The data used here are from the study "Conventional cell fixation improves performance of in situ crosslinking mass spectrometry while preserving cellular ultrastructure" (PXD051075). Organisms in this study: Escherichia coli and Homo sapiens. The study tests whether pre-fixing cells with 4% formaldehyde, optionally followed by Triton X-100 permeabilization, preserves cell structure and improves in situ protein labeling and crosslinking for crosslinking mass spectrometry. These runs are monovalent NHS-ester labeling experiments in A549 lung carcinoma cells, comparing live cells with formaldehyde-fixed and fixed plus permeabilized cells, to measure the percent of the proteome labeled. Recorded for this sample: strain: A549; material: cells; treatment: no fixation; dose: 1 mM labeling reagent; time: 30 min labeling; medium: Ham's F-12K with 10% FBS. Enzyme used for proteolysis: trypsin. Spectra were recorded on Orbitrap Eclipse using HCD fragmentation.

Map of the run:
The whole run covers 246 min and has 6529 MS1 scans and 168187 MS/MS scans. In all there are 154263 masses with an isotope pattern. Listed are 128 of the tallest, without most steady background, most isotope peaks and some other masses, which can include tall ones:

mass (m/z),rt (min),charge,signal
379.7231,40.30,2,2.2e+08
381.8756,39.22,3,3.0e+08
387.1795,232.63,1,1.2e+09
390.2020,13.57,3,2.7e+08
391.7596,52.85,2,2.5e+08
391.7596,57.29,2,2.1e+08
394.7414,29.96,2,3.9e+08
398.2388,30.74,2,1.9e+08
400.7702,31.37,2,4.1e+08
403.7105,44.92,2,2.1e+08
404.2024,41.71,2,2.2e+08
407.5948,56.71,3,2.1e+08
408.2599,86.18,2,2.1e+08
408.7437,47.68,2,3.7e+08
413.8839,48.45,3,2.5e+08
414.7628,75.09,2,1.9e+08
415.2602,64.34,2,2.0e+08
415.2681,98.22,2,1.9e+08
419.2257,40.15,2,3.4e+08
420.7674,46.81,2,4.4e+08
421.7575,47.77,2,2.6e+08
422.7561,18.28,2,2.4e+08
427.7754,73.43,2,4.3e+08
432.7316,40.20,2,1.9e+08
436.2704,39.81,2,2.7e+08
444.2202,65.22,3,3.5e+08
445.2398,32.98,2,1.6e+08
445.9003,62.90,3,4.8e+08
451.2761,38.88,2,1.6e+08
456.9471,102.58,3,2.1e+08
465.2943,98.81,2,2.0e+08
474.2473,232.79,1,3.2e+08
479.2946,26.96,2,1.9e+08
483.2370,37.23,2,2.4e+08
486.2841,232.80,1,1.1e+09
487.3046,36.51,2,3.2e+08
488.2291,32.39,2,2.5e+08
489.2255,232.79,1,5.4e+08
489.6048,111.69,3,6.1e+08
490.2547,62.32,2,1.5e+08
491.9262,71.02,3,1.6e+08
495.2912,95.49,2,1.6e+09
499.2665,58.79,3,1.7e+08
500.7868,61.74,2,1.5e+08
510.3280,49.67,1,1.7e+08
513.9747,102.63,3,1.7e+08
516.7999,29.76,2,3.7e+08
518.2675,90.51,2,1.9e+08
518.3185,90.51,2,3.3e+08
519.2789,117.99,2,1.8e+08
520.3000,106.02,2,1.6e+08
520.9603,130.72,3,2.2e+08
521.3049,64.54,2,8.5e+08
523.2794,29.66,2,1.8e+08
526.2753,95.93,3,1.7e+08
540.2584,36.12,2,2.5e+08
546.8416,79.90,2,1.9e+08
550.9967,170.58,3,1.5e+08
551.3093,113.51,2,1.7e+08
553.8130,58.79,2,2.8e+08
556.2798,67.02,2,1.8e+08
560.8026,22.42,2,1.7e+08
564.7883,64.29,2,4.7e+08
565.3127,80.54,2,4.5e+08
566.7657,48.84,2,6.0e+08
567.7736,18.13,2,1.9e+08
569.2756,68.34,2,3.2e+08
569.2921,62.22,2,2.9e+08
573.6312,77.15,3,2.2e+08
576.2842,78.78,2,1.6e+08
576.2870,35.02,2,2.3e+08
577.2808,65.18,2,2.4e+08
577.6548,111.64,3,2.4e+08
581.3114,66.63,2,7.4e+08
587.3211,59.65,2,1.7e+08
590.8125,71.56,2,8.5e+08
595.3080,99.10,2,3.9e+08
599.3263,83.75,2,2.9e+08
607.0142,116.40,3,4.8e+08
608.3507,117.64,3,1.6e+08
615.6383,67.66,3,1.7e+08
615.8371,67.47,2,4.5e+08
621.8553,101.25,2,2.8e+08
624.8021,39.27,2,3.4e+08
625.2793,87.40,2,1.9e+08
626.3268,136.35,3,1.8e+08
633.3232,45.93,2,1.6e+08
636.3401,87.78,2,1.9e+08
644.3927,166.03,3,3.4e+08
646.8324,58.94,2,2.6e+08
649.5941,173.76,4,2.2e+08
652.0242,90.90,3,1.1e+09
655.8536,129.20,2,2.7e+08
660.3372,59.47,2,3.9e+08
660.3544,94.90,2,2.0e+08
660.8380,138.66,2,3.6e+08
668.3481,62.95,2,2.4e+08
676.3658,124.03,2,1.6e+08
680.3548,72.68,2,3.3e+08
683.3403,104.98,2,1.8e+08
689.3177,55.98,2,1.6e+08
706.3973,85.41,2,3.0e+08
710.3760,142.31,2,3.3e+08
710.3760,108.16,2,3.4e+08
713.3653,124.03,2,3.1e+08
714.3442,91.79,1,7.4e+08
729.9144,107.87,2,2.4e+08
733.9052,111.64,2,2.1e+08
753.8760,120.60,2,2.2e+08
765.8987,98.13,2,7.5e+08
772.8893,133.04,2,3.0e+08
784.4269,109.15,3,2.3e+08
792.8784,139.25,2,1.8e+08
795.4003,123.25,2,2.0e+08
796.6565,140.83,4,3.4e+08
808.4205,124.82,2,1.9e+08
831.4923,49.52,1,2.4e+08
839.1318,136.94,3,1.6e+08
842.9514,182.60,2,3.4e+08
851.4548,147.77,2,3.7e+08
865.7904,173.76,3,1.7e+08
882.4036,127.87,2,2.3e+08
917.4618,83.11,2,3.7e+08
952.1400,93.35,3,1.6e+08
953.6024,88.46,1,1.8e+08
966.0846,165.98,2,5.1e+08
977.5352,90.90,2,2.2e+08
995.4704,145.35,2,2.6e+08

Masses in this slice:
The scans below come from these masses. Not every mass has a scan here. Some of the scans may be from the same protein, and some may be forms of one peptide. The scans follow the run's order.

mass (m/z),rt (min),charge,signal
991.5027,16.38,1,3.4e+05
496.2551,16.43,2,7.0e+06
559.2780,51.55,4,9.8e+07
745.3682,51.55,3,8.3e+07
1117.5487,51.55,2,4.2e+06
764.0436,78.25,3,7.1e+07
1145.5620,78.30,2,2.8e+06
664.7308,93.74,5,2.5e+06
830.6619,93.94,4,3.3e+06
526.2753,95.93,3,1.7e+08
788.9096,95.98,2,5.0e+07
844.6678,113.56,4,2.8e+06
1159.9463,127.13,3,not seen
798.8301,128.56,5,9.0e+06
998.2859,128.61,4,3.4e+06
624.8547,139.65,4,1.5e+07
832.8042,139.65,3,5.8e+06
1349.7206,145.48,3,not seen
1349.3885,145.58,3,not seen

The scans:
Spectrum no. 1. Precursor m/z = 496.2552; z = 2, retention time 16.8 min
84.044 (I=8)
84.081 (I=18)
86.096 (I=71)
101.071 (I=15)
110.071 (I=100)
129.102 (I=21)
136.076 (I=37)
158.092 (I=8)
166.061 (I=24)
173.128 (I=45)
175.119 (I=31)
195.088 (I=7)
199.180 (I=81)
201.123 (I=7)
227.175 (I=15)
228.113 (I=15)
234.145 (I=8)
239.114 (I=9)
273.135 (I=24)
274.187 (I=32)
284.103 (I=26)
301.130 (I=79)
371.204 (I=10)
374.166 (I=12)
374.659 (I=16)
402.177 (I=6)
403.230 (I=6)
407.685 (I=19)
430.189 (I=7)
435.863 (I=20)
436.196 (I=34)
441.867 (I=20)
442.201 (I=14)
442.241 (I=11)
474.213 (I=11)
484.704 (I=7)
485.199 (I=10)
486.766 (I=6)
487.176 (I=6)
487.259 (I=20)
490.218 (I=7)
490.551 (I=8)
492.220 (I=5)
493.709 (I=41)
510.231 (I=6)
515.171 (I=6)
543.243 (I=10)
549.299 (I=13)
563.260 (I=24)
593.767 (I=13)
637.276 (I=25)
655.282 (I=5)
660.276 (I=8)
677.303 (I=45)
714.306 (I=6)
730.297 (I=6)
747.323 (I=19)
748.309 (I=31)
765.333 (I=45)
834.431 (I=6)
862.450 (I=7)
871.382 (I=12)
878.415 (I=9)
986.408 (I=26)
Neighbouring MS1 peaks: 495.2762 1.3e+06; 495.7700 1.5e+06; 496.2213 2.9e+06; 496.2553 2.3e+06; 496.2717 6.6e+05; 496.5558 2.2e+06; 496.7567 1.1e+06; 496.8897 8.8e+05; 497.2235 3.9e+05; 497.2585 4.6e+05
ID: LIQYCHSK - 99%
Fragment ions:
84.044: immonium Q-NH3
84.081: immonium K-NH3
86.096: immonium L/I
101.071: immonium Q
110.071: immonium H
129.102: y1-H2O
136.076: immonium Y
199.180: a2
227.175: b2
234.145: y2
371.204: y3
374.166: y6-H2O++
374.659: y6-NH3++
474.213: y4
637.276: y5
747.323: y6-H2O
748.309: y6-NH3
765.333: y6
878.415: y7

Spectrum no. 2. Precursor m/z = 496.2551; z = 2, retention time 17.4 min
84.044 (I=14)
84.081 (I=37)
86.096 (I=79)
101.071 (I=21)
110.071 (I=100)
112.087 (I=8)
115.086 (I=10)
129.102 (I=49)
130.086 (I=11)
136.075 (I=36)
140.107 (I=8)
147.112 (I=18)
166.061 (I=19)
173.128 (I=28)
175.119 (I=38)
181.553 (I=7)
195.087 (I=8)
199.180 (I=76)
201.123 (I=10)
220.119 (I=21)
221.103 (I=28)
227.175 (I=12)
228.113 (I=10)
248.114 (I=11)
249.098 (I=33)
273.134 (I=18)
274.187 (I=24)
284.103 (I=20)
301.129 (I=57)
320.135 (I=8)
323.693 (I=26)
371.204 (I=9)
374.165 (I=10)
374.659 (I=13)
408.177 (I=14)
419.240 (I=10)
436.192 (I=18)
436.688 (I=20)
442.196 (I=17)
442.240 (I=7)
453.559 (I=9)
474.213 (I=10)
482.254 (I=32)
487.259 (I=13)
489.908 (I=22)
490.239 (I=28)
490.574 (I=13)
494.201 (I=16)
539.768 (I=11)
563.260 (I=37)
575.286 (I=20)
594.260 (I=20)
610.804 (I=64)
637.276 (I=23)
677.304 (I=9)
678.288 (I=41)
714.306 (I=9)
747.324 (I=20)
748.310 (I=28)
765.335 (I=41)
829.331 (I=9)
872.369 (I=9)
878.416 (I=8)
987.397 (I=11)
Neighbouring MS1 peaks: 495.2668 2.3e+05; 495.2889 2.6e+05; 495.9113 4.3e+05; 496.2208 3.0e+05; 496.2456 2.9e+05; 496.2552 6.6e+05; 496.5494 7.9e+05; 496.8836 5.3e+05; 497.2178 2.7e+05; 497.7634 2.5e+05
The same precursor as scan 1. Recurring here: that scan's b2, y3, y4, y5, y6 and y7.
ID: LIQYCHSK - 99%
Fragment ions:
84.044: immonium Q-NH3
84.081: immonium K-NH3
86.096: immonium L/I
101.071: immonium Q
110.071: immonium H
129.102: y1-H2O
130.086: y1-NH3
136.075: immonium Y
147.112: y1
199.180: a2
227.175: b2
371.204: y3
374.165: y6-H2O++
374.659: y6-NH3++
474.213: y4
637.276: y5
747.324: y6-H2O
748.310: y6-NH3
765.335: y6
878.416: y7

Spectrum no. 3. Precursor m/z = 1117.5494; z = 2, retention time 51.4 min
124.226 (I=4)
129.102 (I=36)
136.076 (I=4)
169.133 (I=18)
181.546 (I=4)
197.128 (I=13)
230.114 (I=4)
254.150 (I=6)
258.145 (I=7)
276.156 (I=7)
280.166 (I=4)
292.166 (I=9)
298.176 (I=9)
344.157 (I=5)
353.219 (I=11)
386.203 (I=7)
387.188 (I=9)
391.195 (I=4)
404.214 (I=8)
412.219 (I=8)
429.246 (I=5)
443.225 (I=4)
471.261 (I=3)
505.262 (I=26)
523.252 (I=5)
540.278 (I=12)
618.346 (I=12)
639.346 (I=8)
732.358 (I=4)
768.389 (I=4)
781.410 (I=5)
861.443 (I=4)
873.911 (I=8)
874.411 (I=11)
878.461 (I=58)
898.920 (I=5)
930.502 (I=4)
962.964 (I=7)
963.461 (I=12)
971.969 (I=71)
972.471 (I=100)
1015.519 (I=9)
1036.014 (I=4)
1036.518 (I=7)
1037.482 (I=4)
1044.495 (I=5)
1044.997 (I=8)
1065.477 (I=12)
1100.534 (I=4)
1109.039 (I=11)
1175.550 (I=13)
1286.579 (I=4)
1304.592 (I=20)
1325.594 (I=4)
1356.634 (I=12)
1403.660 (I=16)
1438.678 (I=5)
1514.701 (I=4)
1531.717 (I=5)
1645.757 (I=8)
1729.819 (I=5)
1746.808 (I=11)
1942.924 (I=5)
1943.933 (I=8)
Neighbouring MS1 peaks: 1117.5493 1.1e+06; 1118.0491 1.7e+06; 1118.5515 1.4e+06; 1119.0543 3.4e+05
ID: YKPVTNQVEC(+57.02)HPYLTQEK - 99%
Fragment ions:
129.102: y1-H2O
136.076: immonium Y
169.133: int PV-CO
197.128: int PV
230.114: int TQ
258.145: y2-H2O
276.156: y2
280.166: int PVT-H2O
292.166: b2
298.176: int PVT
344.157: int TNQ
386.203: y3-H2O
387.188: y3-NH3
404.214: y3
412.219: int PVTN
443.225: int VTNQ
471.261: b4-NH3
505.262: y4
540.278: int PVTNQ
618.346: y5
639.346: int PVTNQV
732.358: int PYLTQE
781.410: y6
873.911: y14++
874.411: y14++ iso1
878.461: y7
930.502: b8
962.964: y16-H2O++
963.461: y16-NH3++
971.969: y16++
972.471: y16++ iso1
1015.519: y8
1036.014: y17++
1036.518: y17++ iso1
1044.495: b17++
1044.997: b17++ iso1
1109.039: precursor-NH3++
1175.550: y9
1286.579: y10-H2O
1304.592: y10
1356.634: b11
1403.660: y11
1514.701: y12-NH3
1531.717: y12
1645.757: y13
1729.819: b14
1746.808: y14
1942.924: y16
1943.933: y16 iso1

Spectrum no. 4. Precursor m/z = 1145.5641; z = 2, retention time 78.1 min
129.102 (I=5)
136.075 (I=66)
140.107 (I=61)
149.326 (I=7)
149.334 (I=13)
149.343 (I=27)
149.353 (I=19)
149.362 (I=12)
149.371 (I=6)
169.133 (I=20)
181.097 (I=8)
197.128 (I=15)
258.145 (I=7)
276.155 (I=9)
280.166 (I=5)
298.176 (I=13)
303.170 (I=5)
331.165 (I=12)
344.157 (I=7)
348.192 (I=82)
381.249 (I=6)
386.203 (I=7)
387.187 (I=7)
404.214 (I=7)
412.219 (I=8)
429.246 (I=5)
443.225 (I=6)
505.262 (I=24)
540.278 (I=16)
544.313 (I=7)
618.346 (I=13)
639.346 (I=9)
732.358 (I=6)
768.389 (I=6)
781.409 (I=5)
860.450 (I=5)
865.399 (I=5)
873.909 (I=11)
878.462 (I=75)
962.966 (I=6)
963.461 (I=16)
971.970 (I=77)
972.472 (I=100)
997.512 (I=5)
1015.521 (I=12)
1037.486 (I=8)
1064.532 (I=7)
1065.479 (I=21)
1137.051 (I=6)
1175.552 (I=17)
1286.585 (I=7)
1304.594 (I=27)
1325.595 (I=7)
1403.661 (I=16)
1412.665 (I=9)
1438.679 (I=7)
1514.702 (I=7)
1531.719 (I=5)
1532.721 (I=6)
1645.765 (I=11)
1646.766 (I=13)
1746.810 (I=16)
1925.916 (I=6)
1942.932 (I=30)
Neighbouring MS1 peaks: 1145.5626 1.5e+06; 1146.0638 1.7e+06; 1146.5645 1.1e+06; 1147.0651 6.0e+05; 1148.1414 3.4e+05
Compared with scan 3, this peptide measures about 56.03 Da heavier. Recurring here: that scan's y10, y11, y12, y13, y14, y14++, y16 and y16++. Moved by the same mass: that scan's b2 to 348.192, b11 to 1412.665.
ID: YK(+56.03)PVTNQVEC(+57.02)HPYLTQEK - 90%
Fragment ions:
129.102: y1-H2O
136.075: immonium Y
169.133: int PV-CO
197.128: int PV
258.145: y2-H2O
276.155: y2
280.166: int PVT-H2O
298.176: int PVT
331.165: b2-NH3
344.157: int TNQ
348.192: b2
381.249: int K(+56.03)PV
386.203: y3-H2O
387.187: y3-NH3
404.214: y3
412.219: int PVTN
443.225: int VTNQ
505.262: y4
540.278: int PVTNQ
544.313: b4
618.346: y5
639.346: int PVTNQV
732.358: int PYLTQE
781.409: y6
860.450: y7-H2O
865.399: y14-NH3++
873.909: y14++
878.462: y7
962.966: y16-H2O++
963.461: y16-NH3++
971.970: y16++
972.472: y16++ iso1
997.512: y8-H2O
1015.521: y8
1137.051: precursor-NH3++
1175.552: y9
1286.585: y10-H2O
1304.594: y10
1403.661: y11
1412.665: b11
1514.702: y12-NH3
1531.719: y12
1532.721: y12 iso1
1645.765: y13
1646.766: y13 iso1
1746.810: y14
1925.916: y16-NH3
1942.932: y16

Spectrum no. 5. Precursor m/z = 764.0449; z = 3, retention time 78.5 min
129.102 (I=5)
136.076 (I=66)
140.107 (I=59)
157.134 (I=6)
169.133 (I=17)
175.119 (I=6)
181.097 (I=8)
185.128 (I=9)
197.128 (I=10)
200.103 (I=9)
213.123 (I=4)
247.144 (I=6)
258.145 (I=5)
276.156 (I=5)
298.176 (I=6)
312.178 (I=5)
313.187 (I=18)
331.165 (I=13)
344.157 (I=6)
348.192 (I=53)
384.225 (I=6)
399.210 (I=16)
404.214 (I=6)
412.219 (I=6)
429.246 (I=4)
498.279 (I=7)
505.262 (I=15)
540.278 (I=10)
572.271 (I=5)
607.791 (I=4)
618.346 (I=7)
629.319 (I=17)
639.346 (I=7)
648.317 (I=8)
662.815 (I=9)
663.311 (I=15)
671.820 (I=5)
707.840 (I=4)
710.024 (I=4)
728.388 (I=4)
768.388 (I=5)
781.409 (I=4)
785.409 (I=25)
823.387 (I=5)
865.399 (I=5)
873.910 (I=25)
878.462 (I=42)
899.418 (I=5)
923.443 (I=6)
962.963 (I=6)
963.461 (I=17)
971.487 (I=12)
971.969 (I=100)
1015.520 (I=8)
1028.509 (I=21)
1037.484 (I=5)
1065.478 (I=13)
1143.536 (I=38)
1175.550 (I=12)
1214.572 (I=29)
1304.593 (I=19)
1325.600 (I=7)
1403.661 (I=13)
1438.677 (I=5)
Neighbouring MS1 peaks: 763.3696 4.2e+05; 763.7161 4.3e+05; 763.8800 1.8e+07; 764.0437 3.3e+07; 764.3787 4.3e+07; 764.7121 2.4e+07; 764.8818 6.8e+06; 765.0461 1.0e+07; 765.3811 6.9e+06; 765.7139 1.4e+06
The same neutral mass as scan 4, in a different charge state and at about the same time. Recurring here: scan 4's y6, y7, y8, y9, y10, y11, y14++ and y16++.
ID: YK(+56.03)PVTNQVEC(+57.02)HPYLTQEK - 90%
Fragment ions:
129.102: y1-H2O
136.076: immonium Y
169.133: int PV-CO
197.128: int PV
258.145: y2-H2O
276.156: y2
298.176: int PVT
331.165: b2-NH3
344.157: int TNQ
348.192: b2
404.214: y3
412.219: int PVTN
505.262: y4
540.278: int PVTNQ
618.346: y5
639.346: int PVTNQV
648.317: y16+++
781.409: y6
823.387: y13++
865.399: y14-NH3++
873.910: y14++
878.462: y7
923.443: y15++
962.963: y16-H2O++
963.461: y16-NH3++
971.969: y16++
1015.520: y8
1175.550: y9
1304.593: y10
1403.661: y11

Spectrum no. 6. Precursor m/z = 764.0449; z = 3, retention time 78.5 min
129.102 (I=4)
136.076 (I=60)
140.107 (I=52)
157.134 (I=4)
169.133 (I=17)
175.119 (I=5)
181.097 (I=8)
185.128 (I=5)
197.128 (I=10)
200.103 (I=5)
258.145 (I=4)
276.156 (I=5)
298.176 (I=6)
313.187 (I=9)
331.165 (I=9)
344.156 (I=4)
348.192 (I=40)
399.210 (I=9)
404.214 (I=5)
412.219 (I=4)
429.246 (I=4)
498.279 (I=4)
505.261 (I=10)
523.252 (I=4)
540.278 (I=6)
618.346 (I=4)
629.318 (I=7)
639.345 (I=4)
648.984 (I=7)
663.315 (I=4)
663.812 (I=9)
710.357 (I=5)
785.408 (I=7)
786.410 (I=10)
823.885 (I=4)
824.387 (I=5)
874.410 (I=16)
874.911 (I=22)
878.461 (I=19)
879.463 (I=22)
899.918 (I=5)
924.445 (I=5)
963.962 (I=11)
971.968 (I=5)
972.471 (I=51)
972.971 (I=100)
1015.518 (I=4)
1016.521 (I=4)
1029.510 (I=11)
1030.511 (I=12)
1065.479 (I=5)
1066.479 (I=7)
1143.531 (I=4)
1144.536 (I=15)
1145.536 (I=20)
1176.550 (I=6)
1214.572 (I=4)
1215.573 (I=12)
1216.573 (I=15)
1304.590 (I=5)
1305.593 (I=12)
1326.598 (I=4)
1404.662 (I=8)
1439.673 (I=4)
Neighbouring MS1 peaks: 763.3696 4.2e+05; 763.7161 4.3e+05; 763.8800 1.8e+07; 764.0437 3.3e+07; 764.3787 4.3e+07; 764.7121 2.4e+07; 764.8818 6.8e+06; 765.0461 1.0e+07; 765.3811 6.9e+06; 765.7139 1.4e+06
ID: YK(+56.03)PVTNQVEC(+57.02)HPYLTQEK - 40%
Fragment ions:
129.102: y1-H2O
136.076: immonium Y
258.145: y2-H2O
276.156: y2
298.176: int PVT
331.165: b2-NH3
344.156: int TNQ
348.192: b2
404.214: y3
412.219: int PVTN
505.261: y4
540.278: int PVTNQ
618.346: y5
639.345: int PVTNQV
878.461: y7
879.463: y7 iso1
971.968: y16++
1015.518: y8
1016.521: y8 iso1
1304.590: y10

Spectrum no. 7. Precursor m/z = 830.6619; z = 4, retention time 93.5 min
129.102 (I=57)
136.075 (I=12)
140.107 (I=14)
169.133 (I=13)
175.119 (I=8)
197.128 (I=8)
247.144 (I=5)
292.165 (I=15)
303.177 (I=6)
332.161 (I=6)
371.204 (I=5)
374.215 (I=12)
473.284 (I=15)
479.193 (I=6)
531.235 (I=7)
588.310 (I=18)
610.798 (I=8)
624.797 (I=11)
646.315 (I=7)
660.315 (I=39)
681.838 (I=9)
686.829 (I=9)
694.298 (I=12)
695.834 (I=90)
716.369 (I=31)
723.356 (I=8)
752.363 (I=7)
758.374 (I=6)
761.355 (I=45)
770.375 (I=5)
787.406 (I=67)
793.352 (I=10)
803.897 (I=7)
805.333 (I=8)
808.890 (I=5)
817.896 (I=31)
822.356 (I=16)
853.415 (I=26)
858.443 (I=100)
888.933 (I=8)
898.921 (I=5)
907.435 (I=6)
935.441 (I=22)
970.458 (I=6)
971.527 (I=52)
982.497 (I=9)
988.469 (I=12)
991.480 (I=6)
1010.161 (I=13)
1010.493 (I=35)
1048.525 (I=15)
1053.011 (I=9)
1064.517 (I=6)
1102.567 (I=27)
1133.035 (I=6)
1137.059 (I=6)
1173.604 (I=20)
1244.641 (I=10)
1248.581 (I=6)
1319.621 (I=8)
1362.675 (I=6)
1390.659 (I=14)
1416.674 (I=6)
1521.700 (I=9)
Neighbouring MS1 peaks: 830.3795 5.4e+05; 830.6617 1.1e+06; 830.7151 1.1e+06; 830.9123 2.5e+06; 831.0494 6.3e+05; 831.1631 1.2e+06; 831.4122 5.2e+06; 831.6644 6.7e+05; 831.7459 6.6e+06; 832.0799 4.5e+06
ID: YKPVTNQVEC(+57.02)HPYLTQEK(+56.03)LIQYC(+57.02)HSK - 35%
Fragment ions:
129.102: y1-H2O
136.075: immonium Y
292.165: b2
371.204: y3
531.235: y4
694.298: y5
805.333: y6-NH3
822.356: y6
907.435: b15-NH3++
935.441: y7
982.497: y15++
1010.161: y24+++
1010.493: y24+++ iso1
1048.525: y8
1416.674: y22++

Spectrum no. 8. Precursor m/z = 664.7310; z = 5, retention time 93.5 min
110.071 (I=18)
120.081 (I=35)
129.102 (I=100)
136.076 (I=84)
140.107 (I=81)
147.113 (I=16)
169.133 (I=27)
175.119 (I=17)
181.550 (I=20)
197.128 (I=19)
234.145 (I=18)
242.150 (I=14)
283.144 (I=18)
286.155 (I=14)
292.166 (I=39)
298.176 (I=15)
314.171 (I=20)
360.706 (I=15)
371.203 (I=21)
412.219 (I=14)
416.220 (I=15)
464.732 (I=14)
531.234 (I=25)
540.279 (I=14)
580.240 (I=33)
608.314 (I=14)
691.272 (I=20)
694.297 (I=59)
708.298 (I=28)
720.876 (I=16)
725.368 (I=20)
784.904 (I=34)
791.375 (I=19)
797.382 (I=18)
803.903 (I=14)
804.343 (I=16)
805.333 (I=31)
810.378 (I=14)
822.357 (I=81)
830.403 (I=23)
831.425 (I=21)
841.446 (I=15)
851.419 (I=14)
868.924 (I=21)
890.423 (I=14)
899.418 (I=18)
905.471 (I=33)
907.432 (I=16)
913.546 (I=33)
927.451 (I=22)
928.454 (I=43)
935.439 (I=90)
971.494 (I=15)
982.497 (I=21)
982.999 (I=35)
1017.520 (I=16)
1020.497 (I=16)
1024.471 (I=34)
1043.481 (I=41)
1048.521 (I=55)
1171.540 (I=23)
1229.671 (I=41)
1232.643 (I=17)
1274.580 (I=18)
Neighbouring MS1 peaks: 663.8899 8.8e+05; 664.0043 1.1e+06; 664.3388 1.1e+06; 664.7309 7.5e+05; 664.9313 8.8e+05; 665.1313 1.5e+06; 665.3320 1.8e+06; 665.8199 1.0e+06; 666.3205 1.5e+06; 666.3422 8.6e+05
ID: YKPVTNQVEC(+57.02)HPYLTQEK(+56.03)LIQYC(+57.02)HSK - 85%
Fragment ions:
110.071: immonium H
129.102: y1-H2O
136.076: immonium Y
147.113: y1
234.145: y2
292.166: b2
298.176: int PVT
371.203: y3
412.219: int PVTN
416.220: b7++
531.234: y4
540.279: int PVTNQ
608.314: y9-NH3++
694.297: y5
797.382: y18+++
804.343: y6-H2O
805.333: y6-NH3
822.357: y6
830.403: y19+++
907.432: b15-NH3++
935.439: y7
982.497: y15++
982.999: y15++ iso1
1048.521: y8
1232.643: y9

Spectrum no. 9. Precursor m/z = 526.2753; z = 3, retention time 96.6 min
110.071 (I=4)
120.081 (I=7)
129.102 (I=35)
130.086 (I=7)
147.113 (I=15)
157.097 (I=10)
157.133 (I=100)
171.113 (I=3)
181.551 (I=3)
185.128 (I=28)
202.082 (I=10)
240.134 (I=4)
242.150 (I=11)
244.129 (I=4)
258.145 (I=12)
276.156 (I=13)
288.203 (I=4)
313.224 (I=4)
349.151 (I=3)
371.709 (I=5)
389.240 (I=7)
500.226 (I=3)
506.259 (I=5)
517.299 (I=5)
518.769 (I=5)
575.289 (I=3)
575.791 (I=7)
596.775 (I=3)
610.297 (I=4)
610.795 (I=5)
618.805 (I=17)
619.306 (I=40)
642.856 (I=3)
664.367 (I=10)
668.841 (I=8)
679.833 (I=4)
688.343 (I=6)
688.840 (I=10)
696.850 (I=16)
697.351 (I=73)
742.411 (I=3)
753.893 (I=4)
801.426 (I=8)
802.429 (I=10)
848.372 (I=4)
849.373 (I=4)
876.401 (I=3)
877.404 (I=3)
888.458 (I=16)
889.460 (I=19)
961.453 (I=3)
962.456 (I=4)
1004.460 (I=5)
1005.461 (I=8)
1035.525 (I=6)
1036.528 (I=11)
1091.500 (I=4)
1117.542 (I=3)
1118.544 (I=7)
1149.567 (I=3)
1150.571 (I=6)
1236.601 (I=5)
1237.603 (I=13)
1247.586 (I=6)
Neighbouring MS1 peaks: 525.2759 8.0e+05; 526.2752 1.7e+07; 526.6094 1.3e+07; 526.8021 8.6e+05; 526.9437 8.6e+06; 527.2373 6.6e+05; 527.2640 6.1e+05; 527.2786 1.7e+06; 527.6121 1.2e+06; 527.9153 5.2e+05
ID: ALGVSNFSHFQIEK - 99%
Fragment ions:
110.071: immonium H
120.081: immonium F
129.102: y1-H2O
130.086: y1-NH3
147.113: y1
157.097: int GV
157.133: a2
171.113: int LG
185.128: b2
202.082: int SN
242.150: b3
244.129: int GVS
258.145: y2-H2O
276.156: y2
349.151: int SNF
389.240: y3
500.226: int SHFQ
517.299: y4
575.289: y9++
610.297: y10-NH3++
610.795: y10-NH3++ iso1
618.805: y10++
664.367: y5
688.343: y12-NH3++
696.850: y12++
801.426: y6
888.458: y7
1035.525: y8
1149.567: y9
1236.601: y10

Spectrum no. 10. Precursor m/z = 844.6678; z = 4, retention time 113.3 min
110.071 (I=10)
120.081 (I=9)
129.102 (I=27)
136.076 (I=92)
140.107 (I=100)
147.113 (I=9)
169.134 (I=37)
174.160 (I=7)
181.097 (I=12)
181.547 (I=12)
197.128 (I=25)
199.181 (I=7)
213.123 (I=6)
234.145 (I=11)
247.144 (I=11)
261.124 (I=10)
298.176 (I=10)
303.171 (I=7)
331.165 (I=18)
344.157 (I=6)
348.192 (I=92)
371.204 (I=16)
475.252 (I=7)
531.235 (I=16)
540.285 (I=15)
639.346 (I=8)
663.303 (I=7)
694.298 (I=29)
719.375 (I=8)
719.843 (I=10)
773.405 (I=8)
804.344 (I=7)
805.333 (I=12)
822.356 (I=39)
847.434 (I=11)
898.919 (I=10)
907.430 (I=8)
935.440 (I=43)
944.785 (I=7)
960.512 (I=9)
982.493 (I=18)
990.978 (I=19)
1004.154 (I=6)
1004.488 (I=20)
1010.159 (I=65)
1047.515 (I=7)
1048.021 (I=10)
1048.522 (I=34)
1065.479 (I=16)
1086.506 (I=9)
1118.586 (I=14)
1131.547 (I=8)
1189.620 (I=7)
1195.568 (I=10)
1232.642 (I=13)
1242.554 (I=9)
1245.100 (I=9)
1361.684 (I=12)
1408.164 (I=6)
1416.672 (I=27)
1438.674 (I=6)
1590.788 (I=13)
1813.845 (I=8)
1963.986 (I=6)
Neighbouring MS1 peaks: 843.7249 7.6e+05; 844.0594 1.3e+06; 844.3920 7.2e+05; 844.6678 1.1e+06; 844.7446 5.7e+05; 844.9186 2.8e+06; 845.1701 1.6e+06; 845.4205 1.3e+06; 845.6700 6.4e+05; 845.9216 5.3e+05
Compared with scan 8, this peptide measures about 56.02 Da heavier. Shared peaks include scan 8's y3, y4, y5, y6, y7, y8, y9 and y15++. Moved by the same mass: that scan's b2 to 348.192.
ID: YK(+56.03)PVTNQVEC(+57.02)HPYLTQEK(+56.03)LIQYC(+57.02)HSK - 90%
Fragment ions:
110.071: immonium H
129.102: y1-H2O
136.076: immonium Y
147.113: y1
169.134: int PV-CO
197.128: int PV
234.145: y2
261.124: int PY
298.176: int PVT
331.165: b2-NH3
344.157: int TNQ
348.192: b2
371.204: y3
475.252: int PYLT
531.235: y4
639.346: int PVTNQV
694.298: y5
804.344: y6-H2O
805.333: y6-NH3
822.356: y6
935.440: y7
944.785: y22+++
982.493: y15++
1010.159: y24+++
1048.522: y8
1195.568: y18++
1232.642: y9
1245.100: y19++
1361.684: y10
1408.164: y22-NH3++
1416.672: y22++
1590.788: y12
1963.986: y15

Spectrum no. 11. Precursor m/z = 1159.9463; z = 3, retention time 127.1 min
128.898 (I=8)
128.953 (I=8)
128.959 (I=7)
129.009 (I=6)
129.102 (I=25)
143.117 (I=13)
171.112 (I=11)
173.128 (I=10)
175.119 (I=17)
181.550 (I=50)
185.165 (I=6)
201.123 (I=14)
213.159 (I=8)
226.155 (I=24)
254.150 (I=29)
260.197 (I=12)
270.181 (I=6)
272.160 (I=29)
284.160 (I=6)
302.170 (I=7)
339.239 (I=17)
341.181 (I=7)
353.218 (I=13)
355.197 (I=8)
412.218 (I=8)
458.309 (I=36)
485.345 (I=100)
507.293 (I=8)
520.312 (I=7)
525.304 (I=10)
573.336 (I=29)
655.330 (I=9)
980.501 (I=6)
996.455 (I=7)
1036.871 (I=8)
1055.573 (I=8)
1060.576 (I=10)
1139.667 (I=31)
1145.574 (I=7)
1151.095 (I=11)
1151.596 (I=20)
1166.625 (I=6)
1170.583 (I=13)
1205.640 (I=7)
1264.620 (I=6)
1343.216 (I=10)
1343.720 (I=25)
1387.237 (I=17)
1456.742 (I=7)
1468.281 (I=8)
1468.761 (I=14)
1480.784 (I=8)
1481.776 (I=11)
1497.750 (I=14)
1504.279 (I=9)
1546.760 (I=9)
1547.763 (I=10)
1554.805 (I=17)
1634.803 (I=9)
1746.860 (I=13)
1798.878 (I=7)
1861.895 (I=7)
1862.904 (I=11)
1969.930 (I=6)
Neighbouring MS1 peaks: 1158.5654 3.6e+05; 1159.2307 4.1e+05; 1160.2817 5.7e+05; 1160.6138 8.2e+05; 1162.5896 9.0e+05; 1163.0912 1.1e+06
ID: GITVTAYSPLGSPDRPWAKPEDPSLLEDPKIK - 90%
Fragment ions:
129.102: y1-H2O
143.117: a2
171.112: b2
254.150: b3-H2O
260.197: y2
272.160: b3
284.160: int TVT-H2O
302.170: int TVT
339.239: int PKI
341.181: int DPK
353.218: b4-H2O
355.197: int KPE
485.345: y4
525.304: b6-H2O
655.330: int PSLLED
1060.576: b11
1139.667: y10
1343.216: y24++
1343.720: y24++ iso1
1468.281: y26++
1480.784: y13
1481.776: y13 iso1
1497.750: b15-H2O

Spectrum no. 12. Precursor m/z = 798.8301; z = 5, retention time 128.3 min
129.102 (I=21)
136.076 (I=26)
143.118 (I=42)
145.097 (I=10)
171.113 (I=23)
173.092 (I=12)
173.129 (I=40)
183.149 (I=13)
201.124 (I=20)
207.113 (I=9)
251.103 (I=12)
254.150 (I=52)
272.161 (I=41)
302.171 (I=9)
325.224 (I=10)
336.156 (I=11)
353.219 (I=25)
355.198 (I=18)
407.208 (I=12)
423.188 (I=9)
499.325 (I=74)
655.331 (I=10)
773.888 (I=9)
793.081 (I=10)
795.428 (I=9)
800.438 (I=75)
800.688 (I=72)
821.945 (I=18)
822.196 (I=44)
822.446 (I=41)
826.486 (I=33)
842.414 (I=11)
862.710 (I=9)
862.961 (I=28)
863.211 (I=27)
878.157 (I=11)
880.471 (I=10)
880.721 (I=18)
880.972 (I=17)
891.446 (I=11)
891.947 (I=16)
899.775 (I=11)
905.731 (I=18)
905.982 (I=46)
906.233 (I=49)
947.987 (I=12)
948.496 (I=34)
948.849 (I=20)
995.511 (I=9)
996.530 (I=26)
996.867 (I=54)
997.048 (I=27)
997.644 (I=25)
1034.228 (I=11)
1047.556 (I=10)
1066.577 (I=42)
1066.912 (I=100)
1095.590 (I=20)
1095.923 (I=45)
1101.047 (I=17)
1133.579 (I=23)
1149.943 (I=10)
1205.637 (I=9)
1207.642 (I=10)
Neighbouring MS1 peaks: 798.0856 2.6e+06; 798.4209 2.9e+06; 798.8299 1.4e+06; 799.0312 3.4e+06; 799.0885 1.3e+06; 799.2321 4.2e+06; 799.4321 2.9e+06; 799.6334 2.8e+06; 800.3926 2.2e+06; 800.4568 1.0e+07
Against scan 11, this peptide measures about 512.30 Da heavier. Shared peaks include that scan's b2 and b3. Shifted by that mass: that scan's y4 to 997.644 (y9 here).
ID: GITVTAYSPLGSPDRPWAKPEDPSLLEDPKIKEIAAK - 90%
Fragment ions:
129.102: y1-H2O
136.076: immonium Y
143.118: a2
145.097: y3++
171.113: b2
201.124: y2-NH3
254.150: b3-H2O
272.161: b3
302.171: int TVT
336.156: int TAY
353.219: b4-H2O
355.198: int KPE
423.188: int TAYS
499.325: y9++
655.331: int PSLLED
795.428: precursor-NH3^5
826.486: y15++
891.446: b17-NH3++
891.947: b17-NH3++ iso1
996.530: y27+++
996.867: y27+++ iso1
997.048: y18++
997.644: y9
1034.228: y28+++
1066.577: y29+++
1066.912: y29+++ iso1
1095.590: y30+++
1095.923: y30+++ iso1
1149.943: y31+++

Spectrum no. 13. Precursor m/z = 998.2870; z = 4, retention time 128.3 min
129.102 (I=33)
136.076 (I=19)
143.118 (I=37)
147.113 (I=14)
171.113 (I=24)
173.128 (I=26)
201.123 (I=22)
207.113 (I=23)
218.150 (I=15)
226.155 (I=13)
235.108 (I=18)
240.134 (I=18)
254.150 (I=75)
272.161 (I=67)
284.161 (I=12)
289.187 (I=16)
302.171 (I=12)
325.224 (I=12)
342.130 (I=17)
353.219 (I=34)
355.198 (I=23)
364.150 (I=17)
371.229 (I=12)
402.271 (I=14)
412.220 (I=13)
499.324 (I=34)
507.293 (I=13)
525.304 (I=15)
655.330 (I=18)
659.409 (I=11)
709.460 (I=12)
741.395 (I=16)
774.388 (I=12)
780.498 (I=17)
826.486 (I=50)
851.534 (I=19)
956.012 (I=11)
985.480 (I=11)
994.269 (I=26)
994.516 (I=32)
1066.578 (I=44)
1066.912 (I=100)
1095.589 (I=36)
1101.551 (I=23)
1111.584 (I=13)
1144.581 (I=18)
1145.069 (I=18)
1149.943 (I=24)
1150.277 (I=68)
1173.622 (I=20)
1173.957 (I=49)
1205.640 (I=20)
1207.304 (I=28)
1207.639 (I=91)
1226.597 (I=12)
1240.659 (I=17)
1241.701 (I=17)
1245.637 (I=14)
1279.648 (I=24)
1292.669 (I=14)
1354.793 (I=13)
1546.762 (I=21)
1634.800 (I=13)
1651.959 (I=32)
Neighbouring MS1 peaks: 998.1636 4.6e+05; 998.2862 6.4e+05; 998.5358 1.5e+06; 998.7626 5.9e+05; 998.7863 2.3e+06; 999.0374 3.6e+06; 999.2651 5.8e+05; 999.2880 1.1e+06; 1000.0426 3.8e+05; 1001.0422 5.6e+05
Same neutral mass as scan 12, in a different charge state and at about the same time. Recurring here: that scan's b2, b3, y9++, y15++, y29+++, y30+++ and y31+++.
ID: GITVTAYSPLGSPDRPWAKPEDPSLLEDPKIKEIAAK - 90%
Fragment ions:
129.102: y1-H2O
136.076: immonium Y
143.118: a2
147.113: y1
171.113: b2
201.123: y2-NH3
207.113: int AY-CO
218.150: y2
226.155: int KP
235.108: int AY
254.150: b3-H2O
272.161: b3
284.161: int TVT-H2O
289.187: y3
302.171: int TVT
342.130: int PED
353.219: b4-H2O
355.198: int KPE
371.229: b4
402.271: y4
499.324: y9++
525.304: b6-H2O
655.330: int PSLLED
659.409: y6
709.460: int PKIKEI
826.486: y15++
1066.578: y29+++
1066.912: y29+++ iso1
1095.589: y30+++
1149.943: y31+++
1150.277: y31+++ iso1
1173.622: y32+++
1173.957: y32+++ iso1
1207.304: y33+++
1207.639: y33+++ iso1
1241.701: y11
1354.793: y12
1651.959: y15

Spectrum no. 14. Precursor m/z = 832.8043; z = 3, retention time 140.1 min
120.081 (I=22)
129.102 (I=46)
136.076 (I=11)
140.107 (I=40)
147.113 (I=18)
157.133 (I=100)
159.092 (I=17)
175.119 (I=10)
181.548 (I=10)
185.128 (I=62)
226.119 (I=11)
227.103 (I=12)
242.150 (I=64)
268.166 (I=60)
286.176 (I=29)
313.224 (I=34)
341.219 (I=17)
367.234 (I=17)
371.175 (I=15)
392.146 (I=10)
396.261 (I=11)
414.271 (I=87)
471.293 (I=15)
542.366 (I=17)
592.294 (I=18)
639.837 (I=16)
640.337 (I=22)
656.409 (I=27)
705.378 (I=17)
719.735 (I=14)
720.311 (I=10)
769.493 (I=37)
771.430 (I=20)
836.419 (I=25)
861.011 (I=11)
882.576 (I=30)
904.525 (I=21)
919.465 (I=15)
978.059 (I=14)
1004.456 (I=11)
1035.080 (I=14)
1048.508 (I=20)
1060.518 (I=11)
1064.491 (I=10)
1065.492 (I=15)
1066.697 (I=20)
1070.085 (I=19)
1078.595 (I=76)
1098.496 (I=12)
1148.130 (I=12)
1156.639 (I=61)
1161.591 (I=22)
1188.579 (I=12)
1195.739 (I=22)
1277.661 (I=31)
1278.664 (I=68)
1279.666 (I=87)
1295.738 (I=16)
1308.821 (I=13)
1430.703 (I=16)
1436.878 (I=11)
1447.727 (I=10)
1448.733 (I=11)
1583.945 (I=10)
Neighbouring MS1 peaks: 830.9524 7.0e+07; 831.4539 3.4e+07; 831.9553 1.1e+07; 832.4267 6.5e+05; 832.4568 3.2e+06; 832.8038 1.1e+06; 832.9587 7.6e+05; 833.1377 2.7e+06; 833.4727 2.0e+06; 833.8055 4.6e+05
Relative to scan 9, this peptide measures about 919.59 Da heavier. Recurring here: scan 9's b2, b3 and y1. Moved by the same mass, divided by the ion's charge: that scan's y2 to 1195.739 (y10 here), y3 to 1308.821 (y11 here), y4 to 1436.878 (y12 here), y5 to 1583.945 (y13 here), y9++ to 1035.080 (y17++ here).
ID: ALGVSNFSHFQIEK(+56.03)LLNKPGLK - 90%
Fragment ions:
120.081: immonium F
129.102: y1-H2O
147.113: y1
157.133: a2
185.128: b2
242.150: b3
268.166: int PGL
313.224: a4
341.219: b4
396.261: y4-H2O
414.271: y4
542.366: y5
656.409: y6
769.493: y7
771.430: y20+++
861.011: y14++
882.576: y8
904.525: y15++
978.059: y16++
1035.080: y17++
1060.518: b10
1066.697: y9
1070.085: y18-NH3++
1078.595: y18++
1148.130: y20-NH3++
1156.639: y20++
1188.579: b11
1195.739: y10
1308.821: y11
1430.703: b13
1436.878: y12
1583.945: y13

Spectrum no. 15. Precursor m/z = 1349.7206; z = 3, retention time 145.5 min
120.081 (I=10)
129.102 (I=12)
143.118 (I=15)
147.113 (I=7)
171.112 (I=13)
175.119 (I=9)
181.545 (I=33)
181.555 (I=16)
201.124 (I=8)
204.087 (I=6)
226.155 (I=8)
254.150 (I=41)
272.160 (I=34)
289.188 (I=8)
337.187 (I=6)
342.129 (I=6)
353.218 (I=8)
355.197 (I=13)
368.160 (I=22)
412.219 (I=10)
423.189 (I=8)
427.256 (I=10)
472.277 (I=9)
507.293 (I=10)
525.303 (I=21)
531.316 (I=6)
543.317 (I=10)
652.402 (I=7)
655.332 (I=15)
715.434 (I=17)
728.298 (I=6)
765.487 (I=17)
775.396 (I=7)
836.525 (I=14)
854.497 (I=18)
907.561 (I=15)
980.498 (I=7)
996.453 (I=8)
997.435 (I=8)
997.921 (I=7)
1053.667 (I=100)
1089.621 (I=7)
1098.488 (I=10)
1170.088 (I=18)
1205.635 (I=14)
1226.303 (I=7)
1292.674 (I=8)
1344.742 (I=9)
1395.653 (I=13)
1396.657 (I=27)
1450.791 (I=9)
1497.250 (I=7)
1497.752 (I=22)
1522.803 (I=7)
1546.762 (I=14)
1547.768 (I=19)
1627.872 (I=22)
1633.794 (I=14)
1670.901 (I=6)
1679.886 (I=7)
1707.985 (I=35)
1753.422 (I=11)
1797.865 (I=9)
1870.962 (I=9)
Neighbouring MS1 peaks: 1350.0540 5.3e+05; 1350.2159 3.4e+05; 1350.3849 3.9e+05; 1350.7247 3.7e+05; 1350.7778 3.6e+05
ID: GITVTAYSPLGSPDRPWAKPEDPSLLEDPKIK(+56.03)EIAAK as its M+1 isotope - 40%
Fragment ions:
129.102: y1-H2O
143.118: a2
147.113: y1
171.112: b2
201.124: y2-NH3
226.155: int KP
254.150: b3-H2O
272.160: b3
289.188: y3
337.187: int KPE-H2O
342.129: int PED
353.218: b4-H2O
355.197: int KPE
423.189: int TAYS
427.256: int IK(+56.03)E
472.277: b5
525.303: b6-H2O
531.316: y5
543.317: b6
652.402: int PKIK(+56.03)E
655.332: int PSLLED
715.434: y6
765.487: int PKIK(+56.03)EI
775.396: b8-H2O
854.497: y15++
1053.667: y9
1170.088: b22++
1497.250: b28++
1497.752: b28++ iso1
1670.901: y30++
1707.985: y15
1870.962: b34-NH3++

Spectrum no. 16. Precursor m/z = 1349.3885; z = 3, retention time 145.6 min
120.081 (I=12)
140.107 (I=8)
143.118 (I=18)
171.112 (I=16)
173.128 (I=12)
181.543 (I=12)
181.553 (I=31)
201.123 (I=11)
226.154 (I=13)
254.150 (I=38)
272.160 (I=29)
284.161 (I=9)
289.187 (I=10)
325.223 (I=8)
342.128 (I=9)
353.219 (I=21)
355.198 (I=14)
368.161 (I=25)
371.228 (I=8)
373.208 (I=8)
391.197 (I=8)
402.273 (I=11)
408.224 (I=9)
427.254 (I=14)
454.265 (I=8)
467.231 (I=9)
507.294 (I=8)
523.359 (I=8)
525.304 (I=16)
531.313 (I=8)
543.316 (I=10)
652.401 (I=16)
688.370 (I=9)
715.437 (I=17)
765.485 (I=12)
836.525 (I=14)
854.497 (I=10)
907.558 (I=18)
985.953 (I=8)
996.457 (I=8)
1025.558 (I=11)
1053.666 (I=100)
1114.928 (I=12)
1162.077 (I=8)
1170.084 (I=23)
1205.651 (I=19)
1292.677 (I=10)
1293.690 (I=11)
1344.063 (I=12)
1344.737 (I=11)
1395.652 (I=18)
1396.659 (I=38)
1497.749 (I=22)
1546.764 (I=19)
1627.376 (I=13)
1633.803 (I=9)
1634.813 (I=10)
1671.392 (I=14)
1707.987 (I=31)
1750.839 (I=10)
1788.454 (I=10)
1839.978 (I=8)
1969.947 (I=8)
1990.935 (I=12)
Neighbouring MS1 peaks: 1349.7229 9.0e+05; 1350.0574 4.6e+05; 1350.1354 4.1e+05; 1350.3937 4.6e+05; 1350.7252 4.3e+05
ID: GITVTAYSPLGSPDRPWAKPEDPSLLEDPKIK(+56.03)EIAAK - 35%
Fragment ions:
143.118: a2
171.112: b2
201.123: y2-NH3
226.154: int KP
254.150: b3-H2O
272.160: b3
289.187: y3
342.128: int PED
353.219: b4-H2O
355.198: int KPE
371.228: b4
373.208: int TVTA
402.273: y4
427.254: int IK(+56.03)E
454.265: b5-H2O
523.359: int PKIK(+56.03)
525.304: b6-H2O
531.313: y5
543.316: b6
652.401: int PKIK(+56.03)E
688.370: b7-H2O
715.437: y6
765.485: int PKIK(+56.03)EI
854.497: y15++
1053.666: y9
1170.084: b22++
1292.677: y35+++
1627.376: y29++
1707.987: y15

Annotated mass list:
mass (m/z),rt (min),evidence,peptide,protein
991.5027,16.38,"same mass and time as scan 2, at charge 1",LIQYCHSK,AKR1B10 (or a close relative)
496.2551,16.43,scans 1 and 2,LIQYCHSK,AKR1B10 (or a close relative)
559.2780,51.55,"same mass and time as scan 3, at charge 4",YKPVTNQVEC(+57.02)HPYLTQEK,AKR1B10 (or a close relative)
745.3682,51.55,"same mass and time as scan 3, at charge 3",YKPVTNQVEC(+57.02)HPYLTQEK,AKR1B10 (or a close relative)
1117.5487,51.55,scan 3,YKPVTNQVEC(+57.02)HPYLTQEK,AKR1B10 (or a close relative)
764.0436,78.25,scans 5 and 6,YK(+56.03)PVTNQVEC(+57.02)HPYLTQEK,AKR1B10 (or a close relative)
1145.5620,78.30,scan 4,YK(+56.03)PVTNQVEC(+57.02)HPYLTQEK,AKR1B10 (or a close relative)
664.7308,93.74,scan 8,YKPVTNQVEC(+57.02)HPYLTQEK(+56.03)LIQYC(+57.02)HSK,AKR1B10 (or a close relative)
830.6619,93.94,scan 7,YKPVTNQVEC(+57.02)HPYLTQEK(+56.03)LIQYC(+57.02)HSK (only a guess),"AKR1B10 (or a close relative), if the peptide is right"
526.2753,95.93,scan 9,ALGVSNFSHFQIEK,AKR1B10
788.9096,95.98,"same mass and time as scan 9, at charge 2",ALGVSNFSHFQIEK,AKR1B10
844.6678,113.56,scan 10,YK(+56.03)PVTNQVEC(+57.02)HPYLTQEK(+56.03)LIQYC(+57.02)HSK,AKR1B10 (or a close relative)
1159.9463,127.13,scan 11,GITVTAYSPLGSPDRPWAKPEDPSLLEDPKIK,AKR1B10 (or a close relative)
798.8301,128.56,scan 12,GITVTAYSPLGSPDRPWAKPEDPSLLEDPKIKEIAAK,AKR1B10 (or a close relative)
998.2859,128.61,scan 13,GITVTAYSPLGSPDRPWAKPEDPSLLEDPKIKEIAAK,AKR1B10 (or a close relative)
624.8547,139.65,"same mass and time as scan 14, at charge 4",ALGVSNFSHFQIEK(+56.03)LLNKPGLK,AKR1B10
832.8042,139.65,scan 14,ALGVSNFSHFQIEK(+56.03)LLNKPGLK,AKR1B10
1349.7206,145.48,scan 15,GITVTAYSPLGSPDRPWAKPEDPSLLEDPKIK(+56.03)EIAAK as its M+1 isotope (only a guess),"AKR1B10 (or a close relative), if the peptide is right"
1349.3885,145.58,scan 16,GITVTAYSPLGSPDRPWAKPEDPSLLEDPKIK(+56.03)EIAAK (only a guess),"AKR1B10 (or a close relative), if the peptide is right"

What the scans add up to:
- Scans 1, 2, 3, 4, 5, 8, 9, 10, 11, 12, 13 and 14: 7 peptides of Aldo-keto reductase family 1 member B10 (AKR1B10, O60218). These scans cover residues 156-240 of its 316 residues. 5 of the peptides could also come from a close relative. Scans 6, 7, 15 and 16 may belong here too.